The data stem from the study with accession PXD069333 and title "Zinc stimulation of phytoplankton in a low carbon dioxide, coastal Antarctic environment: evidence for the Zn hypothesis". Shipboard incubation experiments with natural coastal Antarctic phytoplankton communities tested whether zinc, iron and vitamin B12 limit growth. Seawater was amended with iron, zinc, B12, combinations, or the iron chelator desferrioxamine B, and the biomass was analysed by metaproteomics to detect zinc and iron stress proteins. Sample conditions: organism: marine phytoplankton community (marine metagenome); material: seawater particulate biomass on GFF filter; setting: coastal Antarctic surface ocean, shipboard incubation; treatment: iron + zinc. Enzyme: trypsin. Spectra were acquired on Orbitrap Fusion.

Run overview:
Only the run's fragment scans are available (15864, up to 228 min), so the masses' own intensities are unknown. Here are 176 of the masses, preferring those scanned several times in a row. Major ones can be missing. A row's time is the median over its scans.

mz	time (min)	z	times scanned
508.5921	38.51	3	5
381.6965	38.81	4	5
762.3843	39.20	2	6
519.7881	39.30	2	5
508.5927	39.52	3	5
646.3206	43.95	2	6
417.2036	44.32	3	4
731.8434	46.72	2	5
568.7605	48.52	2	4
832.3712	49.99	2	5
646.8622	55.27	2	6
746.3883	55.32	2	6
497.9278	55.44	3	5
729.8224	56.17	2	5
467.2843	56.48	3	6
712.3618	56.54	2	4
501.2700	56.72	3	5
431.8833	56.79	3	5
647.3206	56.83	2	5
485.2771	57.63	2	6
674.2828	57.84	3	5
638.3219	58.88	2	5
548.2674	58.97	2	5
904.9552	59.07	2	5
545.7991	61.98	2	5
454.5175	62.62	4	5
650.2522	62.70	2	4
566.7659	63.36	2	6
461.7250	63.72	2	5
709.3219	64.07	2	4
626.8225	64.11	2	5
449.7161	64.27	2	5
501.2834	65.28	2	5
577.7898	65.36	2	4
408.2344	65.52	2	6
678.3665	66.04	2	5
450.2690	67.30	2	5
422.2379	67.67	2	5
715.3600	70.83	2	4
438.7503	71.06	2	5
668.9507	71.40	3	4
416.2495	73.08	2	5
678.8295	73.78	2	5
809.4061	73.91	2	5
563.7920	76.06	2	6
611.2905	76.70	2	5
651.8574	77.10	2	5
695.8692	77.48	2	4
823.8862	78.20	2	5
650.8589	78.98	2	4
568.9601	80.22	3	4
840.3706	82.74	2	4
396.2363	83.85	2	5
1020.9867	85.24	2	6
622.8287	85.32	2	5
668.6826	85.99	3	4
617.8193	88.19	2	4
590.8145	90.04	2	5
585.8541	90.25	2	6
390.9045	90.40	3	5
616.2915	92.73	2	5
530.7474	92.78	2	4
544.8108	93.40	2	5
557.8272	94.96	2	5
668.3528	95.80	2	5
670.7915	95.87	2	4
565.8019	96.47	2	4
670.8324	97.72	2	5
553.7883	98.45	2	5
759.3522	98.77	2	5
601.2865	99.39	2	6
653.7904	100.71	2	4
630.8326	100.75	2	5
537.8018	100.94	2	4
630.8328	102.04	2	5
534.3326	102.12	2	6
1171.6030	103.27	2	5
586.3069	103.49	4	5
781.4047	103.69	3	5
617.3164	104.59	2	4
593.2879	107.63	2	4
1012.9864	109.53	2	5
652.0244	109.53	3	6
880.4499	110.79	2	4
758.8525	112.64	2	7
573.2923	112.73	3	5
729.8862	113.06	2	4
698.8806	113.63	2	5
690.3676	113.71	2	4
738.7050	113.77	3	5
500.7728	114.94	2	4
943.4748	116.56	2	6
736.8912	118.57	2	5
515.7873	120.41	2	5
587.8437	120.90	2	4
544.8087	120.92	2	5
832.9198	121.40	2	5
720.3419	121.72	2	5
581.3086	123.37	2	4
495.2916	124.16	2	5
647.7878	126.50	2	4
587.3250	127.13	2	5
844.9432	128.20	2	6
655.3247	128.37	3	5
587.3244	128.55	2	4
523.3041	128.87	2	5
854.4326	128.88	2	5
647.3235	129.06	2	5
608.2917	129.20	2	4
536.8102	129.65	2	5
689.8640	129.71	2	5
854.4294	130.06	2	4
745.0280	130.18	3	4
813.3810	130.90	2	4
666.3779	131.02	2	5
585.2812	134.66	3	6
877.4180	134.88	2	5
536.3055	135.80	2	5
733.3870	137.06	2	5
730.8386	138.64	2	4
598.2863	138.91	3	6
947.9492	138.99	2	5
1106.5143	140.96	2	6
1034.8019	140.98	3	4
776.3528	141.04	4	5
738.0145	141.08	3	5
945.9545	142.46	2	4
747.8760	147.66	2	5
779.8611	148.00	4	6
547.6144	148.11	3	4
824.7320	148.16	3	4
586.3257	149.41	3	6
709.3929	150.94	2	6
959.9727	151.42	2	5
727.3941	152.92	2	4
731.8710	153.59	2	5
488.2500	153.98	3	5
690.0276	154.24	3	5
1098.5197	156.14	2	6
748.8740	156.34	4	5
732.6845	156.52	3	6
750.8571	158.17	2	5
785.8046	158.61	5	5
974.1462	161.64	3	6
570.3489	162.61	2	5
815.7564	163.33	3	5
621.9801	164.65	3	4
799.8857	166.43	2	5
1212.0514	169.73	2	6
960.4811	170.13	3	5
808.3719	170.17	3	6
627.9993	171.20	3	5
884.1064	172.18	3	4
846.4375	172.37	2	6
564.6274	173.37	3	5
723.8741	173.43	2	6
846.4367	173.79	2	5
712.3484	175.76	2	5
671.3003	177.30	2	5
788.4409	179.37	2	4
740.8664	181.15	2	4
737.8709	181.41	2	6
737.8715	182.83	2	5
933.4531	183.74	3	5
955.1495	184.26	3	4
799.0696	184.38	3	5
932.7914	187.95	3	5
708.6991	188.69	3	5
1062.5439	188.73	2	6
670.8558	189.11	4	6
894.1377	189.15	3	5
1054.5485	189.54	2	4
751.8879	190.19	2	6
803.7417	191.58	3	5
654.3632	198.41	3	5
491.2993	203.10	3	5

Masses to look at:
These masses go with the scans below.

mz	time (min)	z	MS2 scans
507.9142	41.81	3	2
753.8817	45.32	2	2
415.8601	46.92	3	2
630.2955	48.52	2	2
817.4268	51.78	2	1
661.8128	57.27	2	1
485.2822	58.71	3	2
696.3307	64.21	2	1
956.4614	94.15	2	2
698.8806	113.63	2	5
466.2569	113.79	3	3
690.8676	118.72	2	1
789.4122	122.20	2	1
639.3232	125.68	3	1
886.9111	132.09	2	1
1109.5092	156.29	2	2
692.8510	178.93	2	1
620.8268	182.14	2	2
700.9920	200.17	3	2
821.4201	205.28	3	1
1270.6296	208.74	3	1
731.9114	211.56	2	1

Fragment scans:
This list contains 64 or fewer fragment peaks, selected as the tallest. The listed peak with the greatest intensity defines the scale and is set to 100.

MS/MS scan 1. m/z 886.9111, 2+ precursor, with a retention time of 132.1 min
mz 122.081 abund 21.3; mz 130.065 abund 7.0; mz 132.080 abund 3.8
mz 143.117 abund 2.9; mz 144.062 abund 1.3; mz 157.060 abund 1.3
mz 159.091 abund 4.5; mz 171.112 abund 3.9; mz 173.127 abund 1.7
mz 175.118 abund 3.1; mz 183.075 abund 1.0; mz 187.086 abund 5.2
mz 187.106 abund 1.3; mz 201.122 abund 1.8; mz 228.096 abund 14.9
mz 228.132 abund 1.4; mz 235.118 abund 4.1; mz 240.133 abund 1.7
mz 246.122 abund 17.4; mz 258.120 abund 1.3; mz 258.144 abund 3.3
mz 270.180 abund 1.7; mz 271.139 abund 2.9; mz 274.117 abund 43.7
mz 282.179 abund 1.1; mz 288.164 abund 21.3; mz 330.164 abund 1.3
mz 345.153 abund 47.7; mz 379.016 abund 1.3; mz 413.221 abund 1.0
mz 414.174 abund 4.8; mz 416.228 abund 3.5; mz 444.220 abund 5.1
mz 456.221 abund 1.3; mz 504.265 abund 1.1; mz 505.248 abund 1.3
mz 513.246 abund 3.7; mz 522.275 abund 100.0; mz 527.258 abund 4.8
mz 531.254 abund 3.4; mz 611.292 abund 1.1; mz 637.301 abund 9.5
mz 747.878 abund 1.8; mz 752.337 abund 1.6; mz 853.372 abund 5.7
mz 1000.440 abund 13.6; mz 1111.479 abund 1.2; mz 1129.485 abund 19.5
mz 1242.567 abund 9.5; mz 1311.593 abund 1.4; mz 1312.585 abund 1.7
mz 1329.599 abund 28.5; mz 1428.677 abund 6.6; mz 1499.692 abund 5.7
Ion assignments:
143.117 → internal AV-CO
159.091 → imm(W)
171.112 → internal AV
173.127 → internal SI-CO
175.118 → y1
187.106 → internal VS
201.122 → internal SI
235.118 → internal PH
240.133 → internal AVS-H2O
246.122 → a2
258.120 → internal WA
258.144 → internal AVS
271.139 → y2-NH3
274.117 → b2
288.164 → y2
330.164 → internal SIE
345.153 → b3
416.228 → a4
444.220 → b4
504.265 → y4-H2O
505.248 → y4-NH3
513.246 → b5-H2O
522.275 → y4
531.254 → b5
637.301 → y5
853.372 → y7
1000.440 → y8
1111.479 → y9-H2O
1129.485 → y9
1242.567 → y10
1311.593 → y11-H2O
1312.585 → y11-NH3
1329.599 → y11
1428.677 → y12
1499.692 → y13
Peptide call: SWAVSIEFTDDPHP(+15.99)R
Match confidence: 0.75

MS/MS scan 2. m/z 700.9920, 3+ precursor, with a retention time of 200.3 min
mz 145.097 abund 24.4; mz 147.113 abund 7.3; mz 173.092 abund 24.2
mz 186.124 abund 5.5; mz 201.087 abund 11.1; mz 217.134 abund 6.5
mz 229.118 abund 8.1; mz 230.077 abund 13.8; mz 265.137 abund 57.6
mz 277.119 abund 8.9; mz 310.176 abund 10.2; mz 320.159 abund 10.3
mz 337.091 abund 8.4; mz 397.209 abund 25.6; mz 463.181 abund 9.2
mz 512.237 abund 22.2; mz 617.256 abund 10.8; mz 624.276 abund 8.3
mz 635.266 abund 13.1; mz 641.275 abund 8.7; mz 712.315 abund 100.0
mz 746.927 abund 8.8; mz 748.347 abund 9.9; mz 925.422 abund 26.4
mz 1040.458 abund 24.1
Ion assignments:
145.097 → a2
147.113 → y1
173.092 → b2
201.087 → internal AE
229.118 → internal LD
230.077 → internal DN
277.119 → internal FE
310.176 → y2
320.159 → b3
397.209 → y3
463.181 → internal AFED
512.237 → y4
617.256 → b6-H2O
635.266 → b6
641.275 → y5
712.315 → y6
748.347 → b7
925.422 → y8
1040.458 → y9
Peptide call: TAFEDAIAELDNVAEDSYK
Match confidence: 0.99

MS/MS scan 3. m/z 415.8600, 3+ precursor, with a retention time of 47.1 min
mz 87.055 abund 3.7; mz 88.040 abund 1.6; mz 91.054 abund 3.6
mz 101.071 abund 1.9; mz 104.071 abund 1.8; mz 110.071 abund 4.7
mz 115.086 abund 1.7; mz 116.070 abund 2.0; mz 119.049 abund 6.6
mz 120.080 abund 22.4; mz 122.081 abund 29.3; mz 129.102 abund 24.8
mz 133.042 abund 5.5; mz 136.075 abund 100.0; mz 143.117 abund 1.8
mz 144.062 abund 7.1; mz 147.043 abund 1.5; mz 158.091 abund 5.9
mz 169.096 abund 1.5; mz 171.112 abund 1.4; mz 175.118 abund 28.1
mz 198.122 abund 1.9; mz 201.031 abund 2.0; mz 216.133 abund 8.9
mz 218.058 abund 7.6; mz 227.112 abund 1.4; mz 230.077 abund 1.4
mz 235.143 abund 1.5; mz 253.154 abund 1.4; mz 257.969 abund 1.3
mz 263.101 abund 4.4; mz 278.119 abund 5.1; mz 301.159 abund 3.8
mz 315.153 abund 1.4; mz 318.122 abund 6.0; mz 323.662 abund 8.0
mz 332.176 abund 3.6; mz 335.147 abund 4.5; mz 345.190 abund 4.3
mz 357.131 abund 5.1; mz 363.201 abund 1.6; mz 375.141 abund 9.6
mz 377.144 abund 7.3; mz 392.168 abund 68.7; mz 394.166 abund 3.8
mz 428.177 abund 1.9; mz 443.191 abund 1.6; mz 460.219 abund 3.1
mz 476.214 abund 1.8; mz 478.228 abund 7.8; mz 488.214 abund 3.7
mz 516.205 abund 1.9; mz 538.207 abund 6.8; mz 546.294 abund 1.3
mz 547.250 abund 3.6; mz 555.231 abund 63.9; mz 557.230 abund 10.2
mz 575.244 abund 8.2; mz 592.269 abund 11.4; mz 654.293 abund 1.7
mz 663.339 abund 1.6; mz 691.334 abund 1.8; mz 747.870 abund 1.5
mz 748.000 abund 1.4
Ion assignments:
87.055 → imm(N)
88.040 → imm(D)
120.080 → imm(F)
133.042 → imm(C(cam))
136.075 → imm(Y)
158.091 → y1-NH3
175.118 → y1
198.122 → b2-H2O
216.133 → b2
218.058 → internal GC(+57.02)
230.077 → internal DN
263.101 → internal FD
278.119 → y4^2
318.122 → y2-NH3
335.147 → y2
345.190 → b3-H2O
363.201 → b3
375.141 → y3-NH3
377.144 → internal FDN
392.168 → y3
460.219 → b4-H2O
476.214 → internal FDNV
478.228 → b4
538.207 → y4-NH3
555.231 → y4
575.244 → b5-NH3
592.269 → b5
654.293 → y5
663.339 → a6
691.334 → b6
Peptide call: SKFDNVYGC(+57.02)R
Match confidence: 0.98

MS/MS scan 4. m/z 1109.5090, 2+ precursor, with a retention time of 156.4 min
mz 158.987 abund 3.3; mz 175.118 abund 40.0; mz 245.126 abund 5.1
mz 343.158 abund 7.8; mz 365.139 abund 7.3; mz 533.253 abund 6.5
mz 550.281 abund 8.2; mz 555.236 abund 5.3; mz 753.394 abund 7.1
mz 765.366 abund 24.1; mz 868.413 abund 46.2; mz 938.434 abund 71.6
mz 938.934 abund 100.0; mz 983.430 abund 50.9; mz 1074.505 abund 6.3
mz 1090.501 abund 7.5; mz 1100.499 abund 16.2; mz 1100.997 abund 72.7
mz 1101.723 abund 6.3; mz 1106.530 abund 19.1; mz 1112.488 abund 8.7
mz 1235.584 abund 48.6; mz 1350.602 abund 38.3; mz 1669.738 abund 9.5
Ion assignments:
175.118 → y1
245.126 → internal PF
365.139 → b4
533.253 → y4-NH3
550.281 → y4
753.394 → b7
765.366 → y6
868.413 → b8
983.430 → b9
1100.499 → precursor-H2O^2
1100.997 → precursor-NH3^2
1106.530 → y9
1112.488 → b10
1235.584 → y10
1350.602 → y11
Peptide call: GGLDFLKDDENINSQPFMR and a sodium ion in place of a proton (+21.982 Da), position not fixed by the fragments
Match confidence: 0.40

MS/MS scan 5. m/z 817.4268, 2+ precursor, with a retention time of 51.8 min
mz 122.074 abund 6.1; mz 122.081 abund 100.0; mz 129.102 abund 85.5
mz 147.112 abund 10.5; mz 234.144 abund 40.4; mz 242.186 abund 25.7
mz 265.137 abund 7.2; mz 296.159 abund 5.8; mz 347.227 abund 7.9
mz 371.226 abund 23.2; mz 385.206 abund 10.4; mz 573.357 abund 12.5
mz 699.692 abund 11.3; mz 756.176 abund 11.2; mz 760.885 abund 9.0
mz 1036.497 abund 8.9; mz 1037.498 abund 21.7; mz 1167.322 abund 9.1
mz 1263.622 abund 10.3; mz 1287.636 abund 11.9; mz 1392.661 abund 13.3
Ion assignments:
129.102 → y1-H2O
147.112 → y1
234.144 → y2
242.186 → b2
347.227 → y3
371.226 → b3
573.357 → y5
760.885 → y13^2
1036.497 → y9
1263.622 → y11
1287.636 → b11
1392.661 → y12
Peptide call: LKEVQDTC(+57.02)SP(+15.99)IISK
Match confidence: 0.75

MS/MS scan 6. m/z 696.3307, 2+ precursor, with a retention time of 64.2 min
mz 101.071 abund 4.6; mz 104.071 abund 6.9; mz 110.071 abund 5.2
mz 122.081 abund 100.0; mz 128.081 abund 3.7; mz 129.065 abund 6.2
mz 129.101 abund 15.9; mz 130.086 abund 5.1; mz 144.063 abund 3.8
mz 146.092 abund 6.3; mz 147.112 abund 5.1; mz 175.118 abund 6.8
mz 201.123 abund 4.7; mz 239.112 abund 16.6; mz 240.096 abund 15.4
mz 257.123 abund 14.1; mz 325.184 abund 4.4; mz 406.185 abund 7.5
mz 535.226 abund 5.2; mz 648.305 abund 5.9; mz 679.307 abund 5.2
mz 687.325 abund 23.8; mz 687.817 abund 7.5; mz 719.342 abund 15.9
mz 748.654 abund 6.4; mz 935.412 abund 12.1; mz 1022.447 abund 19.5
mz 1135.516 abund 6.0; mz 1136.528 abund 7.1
Ion assignments:
101.071 → a1
175.118 → y1
201.123 → internal IS
239.112 → b2-H2O
240.096 → b2-NH3
257.123 → b2
406.185 → y3
535.226 → y4
648.305 → y5
687.325 → precursor-H2O^2
687.817 → precursor-NH3^2
719.342 → y6
935.412 → y8
1022.447 → y9
1135.516 → y10
1136.528 → y10 iso1
Peptide call: QQISSEALEAC(+57.02)R
Match confidence: 0.99

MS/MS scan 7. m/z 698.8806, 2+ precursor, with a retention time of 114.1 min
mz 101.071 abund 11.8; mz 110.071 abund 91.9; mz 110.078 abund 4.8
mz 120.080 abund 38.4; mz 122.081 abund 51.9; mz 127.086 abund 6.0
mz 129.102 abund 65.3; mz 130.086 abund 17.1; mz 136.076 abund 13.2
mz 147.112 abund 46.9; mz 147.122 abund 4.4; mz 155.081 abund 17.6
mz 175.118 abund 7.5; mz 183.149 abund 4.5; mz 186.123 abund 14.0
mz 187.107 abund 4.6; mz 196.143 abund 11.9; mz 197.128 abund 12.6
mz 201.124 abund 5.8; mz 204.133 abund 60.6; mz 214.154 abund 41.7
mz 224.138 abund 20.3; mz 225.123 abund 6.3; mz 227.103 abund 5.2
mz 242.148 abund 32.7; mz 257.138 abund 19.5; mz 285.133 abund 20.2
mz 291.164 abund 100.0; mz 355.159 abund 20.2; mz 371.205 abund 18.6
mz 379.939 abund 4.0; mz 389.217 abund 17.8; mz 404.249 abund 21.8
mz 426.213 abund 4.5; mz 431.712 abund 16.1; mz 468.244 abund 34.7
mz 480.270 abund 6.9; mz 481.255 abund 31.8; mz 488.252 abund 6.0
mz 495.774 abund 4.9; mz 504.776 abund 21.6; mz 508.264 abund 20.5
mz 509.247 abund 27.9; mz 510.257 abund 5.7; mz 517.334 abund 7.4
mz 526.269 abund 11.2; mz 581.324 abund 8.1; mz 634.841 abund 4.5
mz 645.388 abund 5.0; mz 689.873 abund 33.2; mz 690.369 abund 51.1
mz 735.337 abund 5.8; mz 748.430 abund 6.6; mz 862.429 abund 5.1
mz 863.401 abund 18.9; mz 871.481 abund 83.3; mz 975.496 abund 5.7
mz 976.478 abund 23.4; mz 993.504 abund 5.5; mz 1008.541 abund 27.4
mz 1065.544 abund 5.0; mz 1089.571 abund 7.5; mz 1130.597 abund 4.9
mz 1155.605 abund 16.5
Ion assignments:
101.071 → a1
110.071 → imm(H)
120.080 → imm(F)
129.102 → y1-H2O
130.086 → y1-NH3
147.112 → y1
186.123 → y2-H2O
187.107 → y2-NH3
201.124 → internal IS
204.133 → y2
214.154 → a2
224.138 → b2-H2O
225.123 → b2-NH3
227.103 → internal PE
242.148 → b2
257.138 → internal FH-CO
285.133 → internal FH
291.164 → y3
355.159 → internal PEQ
371.205 → b3-H2O
389.217 → b3
404.249 → y4
431.712 → b7-H2O^2
468.244 → internal PEQL
488.252 → b8-H2O^2
495.774 → y9-H2O^2
504.776 → y9^2
508.264 → b4-H2O
509.247 → b4-NH3
517.334 → y5
526.269 → b4
581.324 → internal PEQLI
634.841 → y11^2
645.388 → y6
689.873 → precursor-H2O^2
690.369 → precursor-NH3^2
735.337 → b6-NH3
863.401 → b7-NH3
871.481 → y8
975.496 → b8-H2O
976.478 → b8-NH3
993.504 → b8
1008.541 → y9
1089.571 → b9-NH3
1155.605 → y10
Peptide call: QLFHPEQLISGK
Match confidence: 0.99

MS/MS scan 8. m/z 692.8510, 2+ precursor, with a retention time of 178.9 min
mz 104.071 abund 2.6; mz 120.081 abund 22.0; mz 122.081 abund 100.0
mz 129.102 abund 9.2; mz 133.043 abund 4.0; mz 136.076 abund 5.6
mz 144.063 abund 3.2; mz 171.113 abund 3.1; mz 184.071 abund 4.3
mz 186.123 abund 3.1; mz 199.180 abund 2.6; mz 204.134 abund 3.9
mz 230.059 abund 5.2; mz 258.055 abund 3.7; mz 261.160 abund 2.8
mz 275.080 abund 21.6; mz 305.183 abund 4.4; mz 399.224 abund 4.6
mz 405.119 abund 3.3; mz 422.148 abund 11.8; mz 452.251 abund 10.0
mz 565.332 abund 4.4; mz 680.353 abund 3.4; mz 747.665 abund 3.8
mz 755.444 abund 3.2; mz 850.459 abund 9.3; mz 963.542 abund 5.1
Ion assignments:
120.081 → imm(F)
129.102 → y1-H2O
133.043 → a1
186.123 → y2-H2O
204.134 → y2
258.055 → b2-NH3
275.080 → b2
305.183 → y3
399.224 → internal VAID
405.119 → b3-NH3
422.148 → b3
452.251 → y4
565.332 → y5
680.353 → y6
963.542 → y9
Peptide call: C(+57.02)NFVAIDIFTGK
Match confidence: 0.45
Competing matches: C(+57.02)NFLAVDIFTGK (prob. 0.40)
The fragments do not clearly separate these candidates.

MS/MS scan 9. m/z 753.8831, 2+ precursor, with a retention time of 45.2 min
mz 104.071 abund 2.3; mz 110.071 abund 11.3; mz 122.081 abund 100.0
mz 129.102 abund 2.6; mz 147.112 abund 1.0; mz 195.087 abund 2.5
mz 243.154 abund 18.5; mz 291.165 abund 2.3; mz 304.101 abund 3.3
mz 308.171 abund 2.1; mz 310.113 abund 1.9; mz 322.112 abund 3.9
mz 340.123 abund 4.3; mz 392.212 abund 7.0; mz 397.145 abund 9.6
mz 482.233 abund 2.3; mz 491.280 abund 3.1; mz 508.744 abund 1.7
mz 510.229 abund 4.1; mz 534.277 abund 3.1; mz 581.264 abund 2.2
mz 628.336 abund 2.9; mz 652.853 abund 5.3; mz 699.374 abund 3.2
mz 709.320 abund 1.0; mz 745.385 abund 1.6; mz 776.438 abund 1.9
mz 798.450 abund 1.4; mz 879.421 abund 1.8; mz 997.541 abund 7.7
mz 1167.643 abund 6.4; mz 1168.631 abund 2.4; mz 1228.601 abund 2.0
Ion assignments:
110.071 → imm(H)
129.102 → y1-H2O
147.112 → y1
291.165 → y3
308.171 → internal HGI
322.112 → b3-H2O
340.123 → b3
392.212 → y4
397.145 → b4
482.233 → a5
491.280 → y5
508.744 → b10^2
510.229 → b5
581.264 → b6
628.336 → y6
652.853 → y13^2
699.374 → y7
709.320 → b7
798.450 → y8
879.421 → b9
997.541 → y10
1167.643 → y12
Peptide call: DSHGIAQVAHVTGSK
Match confidence: 0.99

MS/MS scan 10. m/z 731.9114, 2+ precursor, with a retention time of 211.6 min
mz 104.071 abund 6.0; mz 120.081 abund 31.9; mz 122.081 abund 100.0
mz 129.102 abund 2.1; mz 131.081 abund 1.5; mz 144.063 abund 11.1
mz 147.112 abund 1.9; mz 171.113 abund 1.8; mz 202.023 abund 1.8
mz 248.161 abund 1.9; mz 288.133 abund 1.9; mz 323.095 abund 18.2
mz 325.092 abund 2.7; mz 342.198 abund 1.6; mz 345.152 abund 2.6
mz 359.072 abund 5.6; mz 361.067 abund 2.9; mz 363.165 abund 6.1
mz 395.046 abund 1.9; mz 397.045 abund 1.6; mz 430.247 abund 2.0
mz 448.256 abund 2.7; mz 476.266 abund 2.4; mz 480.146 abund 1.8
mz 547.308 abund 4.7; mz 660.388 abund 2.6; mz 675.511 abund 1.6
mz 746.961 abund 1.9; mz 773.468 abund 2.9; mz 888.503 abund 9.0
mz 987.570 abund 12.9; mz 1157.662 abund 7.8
Ion assignments:
120.081 → imm(F)
129.102 → y1-H2O
131.081 → a2
147.112 → y1
248.161 → y2
288.133 → b3-H2O
345.152 → b4-H2O
363.165 → b4
476.266 → y4
547.308 → y5
660.388 → y6
773.468 → y7
888.503 → y8
987.570 → b10
1157.662 → y11
Peptide call: GTFGIVDILADLTK
Match confidence: 0.90
Competing matches: GTFGIVDILADITK (prob. 0.10)
The I/L forms fit the peaks equally well.

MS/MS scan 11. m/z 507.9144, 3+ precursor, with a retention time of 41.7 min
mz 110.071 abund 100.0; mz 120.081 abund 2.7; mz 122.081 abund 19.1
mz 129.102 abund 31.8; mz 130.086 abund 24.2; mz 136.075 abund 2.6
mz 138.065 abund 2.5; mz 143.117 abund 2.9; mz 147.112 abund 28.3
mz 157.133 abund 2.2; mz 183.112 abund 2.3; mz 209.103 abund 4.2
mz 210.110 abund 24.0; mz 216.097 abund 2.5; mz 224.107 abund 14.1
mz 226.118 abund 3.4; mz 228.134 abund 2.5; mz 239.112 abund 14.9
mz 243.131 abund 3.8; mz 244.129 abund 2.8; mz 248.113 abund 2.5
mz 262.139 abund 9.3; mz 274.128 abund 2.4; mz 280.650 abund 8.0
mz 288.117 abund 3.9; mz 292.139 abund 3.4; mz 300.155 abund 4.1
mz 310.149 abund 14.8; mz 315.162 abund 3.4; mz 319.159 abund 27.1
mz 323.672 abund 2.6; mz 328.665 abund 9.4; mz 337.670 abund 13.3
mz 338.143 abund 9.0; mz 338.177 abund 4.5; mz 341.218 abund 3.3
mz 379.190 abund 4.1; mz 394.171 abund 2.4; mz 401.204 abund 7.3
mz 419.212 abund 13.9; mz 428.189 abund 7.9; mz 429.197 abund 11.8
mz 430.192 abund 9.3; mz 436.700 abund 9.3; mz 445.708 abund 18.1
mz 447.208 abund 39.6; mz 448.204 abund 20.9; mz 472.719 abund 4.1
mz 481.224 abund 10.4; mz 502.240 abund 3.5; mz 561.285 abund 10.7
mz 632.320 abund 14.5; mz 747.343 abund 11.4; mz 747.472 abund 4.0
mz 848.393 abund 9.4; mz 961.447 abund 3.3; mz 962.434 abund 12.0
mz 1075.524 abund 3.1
Ion assignments:
110.071 → imm(H)
129.102 → y1-H2O
130.086 → y1-NH3
147.112 → y1
209.103 → internal AH
216.097 → internal NT
224.107 → b4^2
228.134 → internal LN
239.112 → b2
243.131 → internal LE
244.129 → y2-H2O
262.139 → y2
280.650 → b5^2
288.117 → internal TDA
292.139 → b3-H2O
300.155 → internal DAL
310.149 → b3
319.159 → y3
328.665 → b6-H2O^2
337.670 → b6^2
379.190 → b7-H2O^2
401.204 → internal TDAL
419.212 → a4
429.197 → b4-H2O
430.192 → y4-H2O
436.700 → b8-H2O^2
445.708 → b8^2
447.208 → b4
448.204 → y4
472.719 → b9-NH3^2
481.224 → b9^2
502.240 → precursor-NH3^3
561.285 → y5
632.320 → y6
747.343 → y7
848.393 → y8
961.447 → b9
962.434 → y9
1075.524 → y10
Peptide call: HTAHLNTDALEGDK
Match confidence: 0.99

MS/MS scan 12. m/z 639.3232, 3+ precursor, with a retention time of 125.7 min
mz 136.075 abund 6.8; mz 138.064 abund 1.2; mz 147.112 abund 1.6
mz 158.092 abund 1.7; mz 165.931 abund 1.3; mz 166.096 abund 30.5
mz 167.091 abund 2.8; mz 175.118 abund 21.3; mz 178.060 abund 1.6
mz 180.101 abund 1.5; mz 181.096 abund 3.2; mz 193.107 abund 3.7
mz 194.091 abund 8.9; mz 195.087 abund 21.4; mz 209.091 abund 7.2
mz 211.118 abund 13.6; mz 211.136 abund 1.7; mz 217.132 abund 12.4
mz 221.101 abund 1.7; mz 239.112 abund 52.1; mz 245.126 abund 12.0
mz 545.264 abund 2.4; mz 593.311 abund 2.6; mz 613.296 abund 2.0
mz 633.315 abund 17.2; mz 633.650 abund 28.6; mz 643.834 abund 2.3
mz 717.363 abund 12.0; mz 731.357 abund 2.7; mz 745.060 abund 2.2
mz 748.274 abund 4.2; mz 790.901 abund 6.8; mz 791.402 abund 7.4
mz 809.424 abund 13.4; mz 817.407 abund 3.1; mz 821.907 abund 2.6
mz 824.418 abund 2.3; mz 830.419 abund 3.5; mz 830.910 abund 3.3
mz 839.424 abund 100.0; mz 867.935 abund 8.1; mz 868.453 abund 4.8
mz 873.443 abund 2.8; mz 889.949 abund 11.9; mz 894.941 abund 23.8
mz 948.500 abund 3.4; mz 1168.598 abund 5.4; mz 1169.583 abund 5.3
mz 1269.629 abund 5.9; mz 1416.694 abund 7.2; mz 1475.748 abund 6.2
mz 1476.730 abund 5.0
Ion assignments:
136.075 → imm(Y)
158.092 → y1-NH3
175.118 → y1
211.118 → a2
217.132 → internal PF-CO
221.101 → b2-H2O
239.112 → b2
245.126 → internal PF
545.264 → b9-H2O^2
593.311 → y9^2
633.315 → precursor-H2O^3
633.650 → precursor-NH3^3
643.834 → y10^2
717.363 → y11^2
731.357 → b6
790.901 → y12^2
791.402 → y12^2 iso1
809.424 → y6
821.907 → b13^2
830.419 → y13-H2O^2
830.910 → y13-NH3^2
839.424 → y13^2
889.949 → y14^2
948.500 → y7-NH3
1168.598 → y9-NH3
1269.629 → y10-NH3
1416.694 → y11-NH3
Peptide call: HTPFFTGYRPQFYVR
Match confidence: 0.99

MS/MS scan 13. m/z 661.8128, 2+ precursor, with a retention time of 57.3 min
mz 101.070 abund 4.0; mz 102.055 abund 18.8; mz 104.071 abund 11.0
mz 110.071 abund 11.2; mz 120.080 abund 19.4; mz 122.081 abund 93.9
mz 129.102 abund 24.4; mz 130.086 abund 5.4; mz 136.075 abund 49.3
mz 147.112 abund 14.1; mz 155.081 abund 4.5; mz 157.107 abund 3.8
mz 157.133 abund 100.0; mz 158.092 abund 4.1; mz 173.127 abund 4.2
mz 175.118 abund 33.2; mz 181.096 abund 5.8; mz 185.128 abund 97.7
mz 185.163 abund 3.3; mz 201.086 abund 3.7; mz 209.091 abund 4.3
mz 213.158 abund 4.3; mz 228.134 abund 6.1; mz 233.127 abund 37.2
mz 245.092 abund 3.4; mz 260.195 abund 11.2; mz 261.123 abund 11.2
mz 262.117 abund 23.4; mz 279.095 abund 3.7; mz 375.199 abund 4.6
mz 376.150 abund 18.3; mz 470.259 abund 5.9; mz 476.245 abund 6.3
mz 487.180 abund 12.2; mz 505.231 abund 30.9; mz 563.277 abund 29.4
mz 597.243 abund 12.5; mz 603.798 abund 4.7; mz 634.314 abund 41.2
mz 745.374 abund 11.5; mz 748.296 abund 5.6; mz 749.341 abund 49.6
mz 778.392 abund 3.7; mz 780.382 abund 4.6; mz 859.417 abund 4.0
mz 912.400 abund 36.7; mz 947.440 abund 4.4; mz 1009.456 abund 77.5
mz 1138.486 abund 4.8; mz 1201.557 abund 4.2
Ion assignments:
102.055 → imm(E)
136.075 → imm(Y)
157.107 → y1-H2O
157.133 → a2
158.092 → y1-NH3
175.118 → y1
185.128 → b2
201.086 → internal AE
233.127 → internal PY-CO
261.123 → internal PY
279.095 → internal YD
375.199 → y3
376.150 → internal PYD
476.245 → y4
505.231 → y9^2
563.277 → y5
634.314 → y6
749.341 → y7
912.400 → y8
1009.456 → y9
Peptide call: ALEPYDASTAER
Match confidence: 0.99

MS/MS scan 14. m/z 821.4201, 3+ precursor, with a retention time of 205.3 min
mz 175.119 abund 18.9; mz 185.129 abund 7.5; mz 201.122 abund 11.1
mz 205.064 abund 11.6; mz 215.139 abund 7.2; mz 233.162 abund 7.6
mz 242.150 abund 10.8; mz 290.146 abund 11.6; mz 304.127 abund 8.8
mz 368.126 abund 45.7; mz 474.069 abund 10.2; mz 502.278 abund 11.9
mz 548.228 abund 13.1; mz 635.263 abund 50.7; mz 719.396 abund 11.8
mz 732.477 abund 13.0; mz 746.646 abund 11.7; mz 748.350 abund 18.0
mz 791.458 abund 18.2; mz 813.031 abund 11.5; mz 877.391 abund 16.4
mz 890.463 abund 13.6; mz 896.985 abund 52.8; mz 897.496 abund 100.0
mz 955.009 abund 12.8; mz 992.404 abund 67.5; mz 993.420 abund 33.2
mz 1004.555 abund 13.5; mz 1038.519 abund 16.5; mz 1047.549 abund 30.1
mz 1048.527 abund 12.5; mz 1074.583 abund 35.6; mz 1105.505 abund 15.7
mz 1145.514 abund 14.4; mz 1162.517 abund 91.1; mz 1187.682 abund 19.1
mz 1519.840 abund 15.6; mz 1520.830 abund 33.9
Ion assignments:
175.119 → y1
185.129 → internal IA
201.122 → internal LS
242.150 → internal LQ
290.146 → y2
502.278 → b8^2
548.228 → y4
635.263 → y5
748.350 → y6
877.391 → y7
890.463 → b7
992.404 → y8
1074.583 → b9
1105.505 → y9
1145.514 → y10-NH3
1162.517 → y10
1187.682 → b10
Peptide call: YKELQDIIAILGLDELSEEDR
Match confidence: 0.45
Competing matches: YKELQDIIAILGIDELSEEDR (prob. 0.45)
The I/L forms fit the peaks equally well.

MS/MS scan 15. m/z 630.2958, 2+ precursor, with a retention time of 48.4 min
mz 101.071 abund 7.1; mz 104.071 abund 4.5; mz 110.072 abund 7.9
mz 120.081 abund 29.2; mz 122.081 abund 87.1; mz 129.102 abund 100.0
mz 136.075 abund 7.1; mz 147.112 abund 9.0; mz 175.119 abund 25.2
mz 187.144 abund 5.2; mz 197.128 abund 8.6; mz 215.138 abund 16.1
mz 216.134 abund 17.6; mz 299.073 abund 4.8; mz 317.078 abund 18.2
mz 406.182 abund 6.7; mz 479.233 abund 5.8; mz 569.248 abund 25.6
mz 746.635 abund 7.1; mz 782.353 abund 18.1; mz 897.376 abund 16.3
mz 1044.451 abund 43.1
Compared with scan 3, the neutral mass is about 14.02 Da heavier. Shared peaks include scan 3's b2 and y1. Shifted by that mass: that scan's y3 to 406.182, y4 to 569.248.
Ion assignments:
120.081 → imm(F)
136.075 → imm(Y)
175.119 → y1
216.134 → b2
406.182 → y3
569.248 → y4
782.353 → y6
897.376 → y7
1044.451 → y8
Peptide call: SKFDNVYGC(+71.04)R
Match confidence: 0.65

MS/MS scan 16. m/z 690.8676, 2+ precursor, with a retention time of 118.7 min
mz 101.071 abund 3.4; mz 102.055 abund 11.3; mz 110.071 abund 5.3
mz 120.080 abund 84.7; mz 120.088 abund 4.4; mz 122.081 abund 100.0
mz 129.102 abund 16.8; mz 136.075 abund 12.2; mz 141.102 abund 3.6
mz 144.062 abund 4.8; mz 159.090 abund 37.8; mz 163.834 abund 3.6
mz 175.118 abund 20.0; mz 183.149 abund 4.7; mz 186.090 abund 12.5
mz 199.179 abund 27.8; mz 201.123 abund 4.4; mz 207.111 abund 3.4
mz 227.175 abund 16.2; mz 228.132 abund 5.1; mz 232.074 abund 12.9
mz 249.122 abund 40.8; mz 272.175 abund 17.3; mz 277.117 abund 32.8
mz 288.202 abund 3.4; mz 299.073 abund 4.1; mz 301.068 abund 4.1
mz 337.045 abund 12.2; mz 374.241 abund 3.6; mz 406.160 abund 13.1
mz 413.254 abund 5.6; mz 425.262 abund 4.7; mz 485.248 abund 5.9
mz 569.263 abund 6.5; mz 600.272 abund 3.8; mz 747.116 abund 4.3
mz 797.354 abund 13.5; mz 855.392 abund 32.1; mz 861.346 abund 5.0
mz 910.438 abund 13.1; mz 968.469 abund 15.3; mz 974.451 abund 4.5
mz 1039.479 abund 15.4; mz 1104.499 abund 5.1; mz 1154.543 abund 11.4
Ion assignments:
102.055 → imm(E)
110.071 → imm(H)
159.090 → imm(W)
175.118 → y1
199.179 → a2
227.175 → b2
288.202 → y2
413.254 → b3
425.262 → y3
569.263 → y9-NH3^2
855.392 → y7
968.469 → y8
1154.543 → y9
Peptide call: IIWIGEEDHLR
Match confidence: 0.99

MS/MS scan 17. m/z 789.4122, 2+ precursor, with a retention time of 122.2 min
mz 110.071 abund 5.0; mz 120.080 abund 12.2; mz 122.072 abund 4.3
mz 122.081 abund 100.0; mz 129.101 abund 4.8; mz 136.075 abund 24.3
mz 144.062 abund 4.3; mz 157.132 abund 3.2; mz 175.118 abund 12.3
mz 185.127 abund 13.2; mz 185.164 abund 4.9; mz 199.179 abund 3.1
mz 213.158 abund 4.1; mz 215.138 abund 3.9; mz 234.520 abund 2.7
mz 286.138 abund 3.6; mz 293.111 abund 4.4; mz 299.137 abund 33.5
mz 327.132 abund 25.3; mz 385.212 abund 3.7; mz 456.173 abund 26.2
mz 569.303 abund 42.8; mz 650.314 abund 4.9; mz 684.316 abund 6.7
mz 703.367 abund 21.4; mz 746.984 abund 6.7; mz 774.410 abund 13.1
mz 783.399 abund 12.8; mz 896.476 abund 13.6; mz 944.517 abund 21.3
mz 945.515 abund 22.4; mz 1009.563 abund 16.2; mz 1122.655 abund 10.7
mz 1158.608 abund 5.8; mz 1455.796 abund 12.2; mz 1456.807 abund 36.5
Ion assignments:
110.071 → imm(H)
129.101 → y1-H2O
136.075 → imm(Y)
299.137 → a2
327.132 → b2
385.212 → y3
456.173 → b3
569.303 → y5
684.316 → y6
783.399 → y7
896.476 → y8
1009.563 → y9
1122.655 → y10
Peptide call: YYEIILVDPSHTK
Match confidence: 0.99

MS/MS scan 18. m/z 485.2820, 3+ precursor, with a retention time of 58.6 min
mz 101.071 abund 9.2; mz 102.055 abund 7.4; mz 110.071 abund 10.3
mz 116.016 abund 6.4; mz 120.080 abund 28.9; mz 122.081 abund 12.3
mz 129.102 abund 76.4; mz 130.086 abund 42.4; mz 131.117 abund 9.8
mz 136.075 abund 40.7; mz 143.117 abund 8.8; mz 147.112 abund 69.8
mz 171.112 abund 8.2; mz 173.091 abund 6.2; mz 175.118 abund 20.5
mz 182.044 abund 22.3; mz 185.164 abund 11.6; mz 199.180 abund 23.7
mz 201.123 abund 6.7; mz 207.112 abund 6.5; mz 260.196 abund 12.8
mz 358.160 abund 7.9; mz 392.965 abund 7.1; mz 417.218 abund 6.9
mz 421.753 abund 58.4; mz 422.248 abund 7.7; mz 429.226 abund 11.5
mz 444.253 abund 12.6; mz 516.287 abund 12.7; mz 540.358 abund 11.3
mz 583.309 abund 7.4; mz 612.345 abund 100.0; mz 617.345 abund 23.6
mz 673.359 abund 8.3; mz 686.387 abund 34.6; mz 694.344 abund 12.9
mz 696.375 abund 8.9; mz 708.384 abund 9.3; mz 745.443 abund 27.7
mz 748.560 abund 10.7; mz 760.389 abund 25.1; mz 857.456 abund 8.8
Ion assignments: nothing assigned
Peptide call: unknown

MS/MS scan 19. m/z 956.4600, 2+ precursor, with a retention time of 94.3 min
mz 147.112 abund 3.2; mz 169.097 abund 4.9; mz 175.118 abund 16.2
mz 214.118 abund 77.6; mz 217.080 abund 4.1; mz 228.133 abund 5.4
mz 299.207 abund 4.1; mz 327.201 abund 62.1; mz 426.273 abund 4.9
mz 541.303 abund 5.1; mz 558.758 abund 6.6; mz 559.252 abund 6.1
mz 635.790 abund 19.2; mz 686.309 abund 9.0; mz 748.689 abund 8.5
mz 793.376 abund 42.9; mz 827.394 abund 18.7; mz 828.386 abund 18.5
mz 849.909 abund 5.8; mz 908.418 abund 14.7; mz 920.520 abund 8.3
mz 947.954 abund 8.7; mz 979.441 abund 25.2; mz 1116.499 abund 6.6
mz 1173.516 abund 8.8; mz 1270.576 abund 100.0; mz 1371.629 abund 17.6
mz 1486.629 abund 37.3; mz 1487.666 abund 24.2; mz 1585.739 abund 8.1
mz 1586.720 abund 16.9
Ion assignments: nothing assigned
Peptide call: unidentified

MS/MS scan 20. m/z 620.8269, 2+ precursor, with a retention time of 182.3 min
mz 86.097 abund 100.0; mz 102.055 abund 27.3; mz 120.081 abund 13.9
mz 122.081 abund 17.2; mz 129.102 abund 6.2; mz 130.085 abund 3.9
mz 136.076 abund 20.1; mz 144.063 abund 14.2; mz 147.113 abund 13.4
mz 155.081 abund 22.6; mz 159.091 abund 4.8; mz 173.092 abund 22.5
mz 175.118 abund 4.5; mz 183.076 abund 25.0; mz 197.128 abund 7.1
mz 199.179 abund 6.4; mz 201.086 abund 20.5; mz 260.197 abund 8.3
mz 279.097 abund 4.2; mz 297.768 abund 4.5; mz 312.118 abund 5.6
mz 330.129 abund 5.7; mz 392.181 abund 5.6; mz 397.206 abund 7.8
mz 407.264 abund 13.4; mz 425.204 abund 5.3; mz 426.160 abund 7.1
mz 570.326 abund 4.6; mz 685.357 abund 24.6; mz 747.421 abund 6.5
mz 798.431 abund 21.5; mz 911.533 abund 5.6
Ion assignments:
86.097 → imm(L/I)
102.055 → a1
120.081 → imm(F)
129.102 → y1-H2O
130.085 → y1-NH3
136.076 → imm(Y)
147.113 → y1
173.092 → a2
183.076 → b2-H2O
201.086 → b2
260.197 → y2
279.097 → internal DY
312.118 → b3-H2O
330.129 → b3
392.181 → internal IDY
407.264 → y3
425.204 → b4-H2O
570.326 → y4
685.357 → y5
798.431 → y6
911.533 → y7
Peptide call: EAEIIDYFLK
Match confidence: 0.99

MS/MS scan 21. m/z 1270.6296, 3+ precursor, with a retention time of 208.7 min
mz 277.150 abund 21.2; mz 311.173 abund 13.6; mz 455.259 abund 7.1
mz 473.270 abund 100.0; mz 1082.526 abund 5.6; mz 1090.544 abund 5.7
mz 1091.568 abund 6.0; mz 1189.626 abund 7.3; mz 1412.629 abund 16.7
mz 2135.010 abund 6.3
Ion assignments:
455.259 → y4-H2O
473.270 → y4
1090.544 → y10
1189.626 → y11
1412.629 → b14
Peptide call: GGDTPADQDQKVEAPIVTEEDIAQIVSSWTGVP(+15.99)VNK
Match confidence: 0.30

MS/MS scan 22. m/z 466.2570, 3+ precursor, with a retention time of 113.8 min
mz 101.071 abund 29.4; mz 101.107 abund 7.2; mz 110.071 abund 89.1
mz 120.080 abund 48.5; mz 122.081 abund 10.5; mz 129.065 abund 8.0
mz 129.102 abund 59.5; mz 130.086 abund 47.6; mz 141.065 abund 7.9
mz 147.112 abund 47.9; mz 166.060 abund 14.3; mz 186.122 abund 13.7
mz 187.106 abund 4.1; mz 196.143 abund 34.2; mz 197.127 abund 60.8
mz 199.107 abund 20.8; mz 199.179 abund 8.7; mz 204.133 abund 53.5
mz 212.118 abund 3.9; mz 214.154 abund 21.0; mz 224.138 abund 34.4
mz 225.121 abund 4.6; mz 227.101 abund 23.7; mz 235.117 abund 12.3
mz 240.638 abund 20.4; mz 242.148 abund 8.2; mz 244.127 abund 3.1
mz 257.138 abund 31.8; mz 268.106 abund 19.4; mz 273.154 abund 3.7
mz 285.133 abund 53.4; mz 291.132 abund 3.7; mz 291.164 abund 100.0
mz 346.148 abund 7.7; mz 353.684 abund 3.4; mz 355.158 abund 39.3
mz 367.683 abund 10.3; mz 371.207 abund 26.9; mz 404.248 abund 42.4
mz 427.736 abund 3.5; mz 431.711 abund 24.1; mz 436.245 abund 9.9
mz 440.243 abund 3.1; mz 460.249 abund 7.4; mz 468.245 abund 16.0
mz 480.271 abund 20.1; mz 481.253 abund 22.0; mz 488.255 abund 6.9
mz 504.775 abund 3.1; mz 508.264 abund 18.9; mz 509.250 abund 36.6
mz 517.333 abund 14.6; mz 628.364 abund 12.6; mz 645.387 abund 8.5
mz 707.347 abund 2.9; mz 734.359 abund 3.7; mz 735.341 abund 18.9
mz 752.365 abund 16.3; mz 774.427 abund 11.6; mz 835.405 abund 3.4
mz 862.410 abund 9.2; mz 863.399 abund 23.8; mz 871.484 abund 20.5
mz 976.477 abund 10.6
The same neutral mass as scan 7, at another charge and at about the same time. Shared peaks include scan 7's y1, y2, y3, y4, y5, y6, y8 and y9^2.
Ion assignments:
101.071 → a1
101.107 → imm(K)
110.071 → imm(H)
120.080 → imm(F)
129.102 → y1-H2O
130.086 → y1-NH3
147.112 → y1
186.122 → y2-H2O
187.106 → y2-NH3
199.107 → internal PE-CO
204.133 → y2
214.154 → a2
224.138 → b2-H2O
225.121 → b2-NH3
227.101 → internal PE
235.117 → internal HP
242.148 → b2
257.138 → internal FH-CO
273.154 → y3-H2O
285.133 → internal FH
291.164 → y3
355.158 → internal PEQ
367.683 → b6-H2O^2
371.207 → b3-H2O
404.248 → y4
427.736 → y8-NH3^2
431.711 → b7-H2O^2
436.245 → y8^2
460.249 → precursor-H2O^3
468.245 → internal PEQL
488.255 → b8-H2O^2
504.775 → y9^2
508.264 → b4-H2O
509.250 → b4-NH3
517.333 → y5
628.364 → y6-NH3
645.387 → y6
734.359 → b6-H2O
735.341 → b6-NH3
752.365 → b6
774.427 → y7
862.410 → b7-H2O
863.399 → b7-NH3
871.484 → y8
976.477 → b8-NH3
Peptide call: QLFHPEQLISGK
Match confidence: 0.99

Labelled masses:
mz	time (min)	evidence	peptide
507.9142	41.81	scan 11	HTAHLNTDALEGDK
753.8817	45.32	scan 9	DSHGIAQVAHVTGSK
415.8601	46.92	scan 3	SKFDNVYGC(+57.02)R
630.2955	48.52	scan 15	SKFDNVYGC(+71.04)R (uncertain)
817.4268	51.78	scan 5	LKEVQDTC(+57.02)SP(+15.99)IISK (uncertain)
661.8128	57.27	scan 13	ALEPYDASTAER
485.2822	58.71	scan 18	unknown
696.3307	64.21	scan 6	QQISSEALEAC(+57.02)R
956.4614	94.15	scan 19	unknown
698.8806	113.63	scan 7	QLFHPEQLISGK
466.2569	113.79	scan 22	QLFHPEQLISGK
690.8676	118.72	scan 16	IIWIGEEDHLR
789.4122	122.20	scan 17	YYEIILVDPSHTK
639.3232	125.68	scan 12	HTPFFTGYRPQFYVR
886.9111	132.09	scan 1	SWAVSIEFTDDPHP(+15.99)R (uncertain)
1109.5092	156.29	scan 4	GGLDFLKDDENINSQPFMR + a sodium ion in place of a proton (+21.982 Da) (site open) (only a guess)
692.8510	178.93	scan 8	C(+57.02)NFVAIDIFTGK (only a guess)
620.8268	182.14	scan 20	EAEIIDYFLK
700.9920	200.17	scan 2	TAFEDAIAELDNVAEDSYK
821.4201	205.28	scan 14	YKELQDIIAILGLDELSEEDR (I or L uncertain)
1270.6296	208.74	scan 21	GGDTPADQDQKVEAPIVTEEDIAQIVSSWTGVP(+15.99)VNK (only a guess)
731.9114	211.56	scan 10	GTFGIVDILADLTK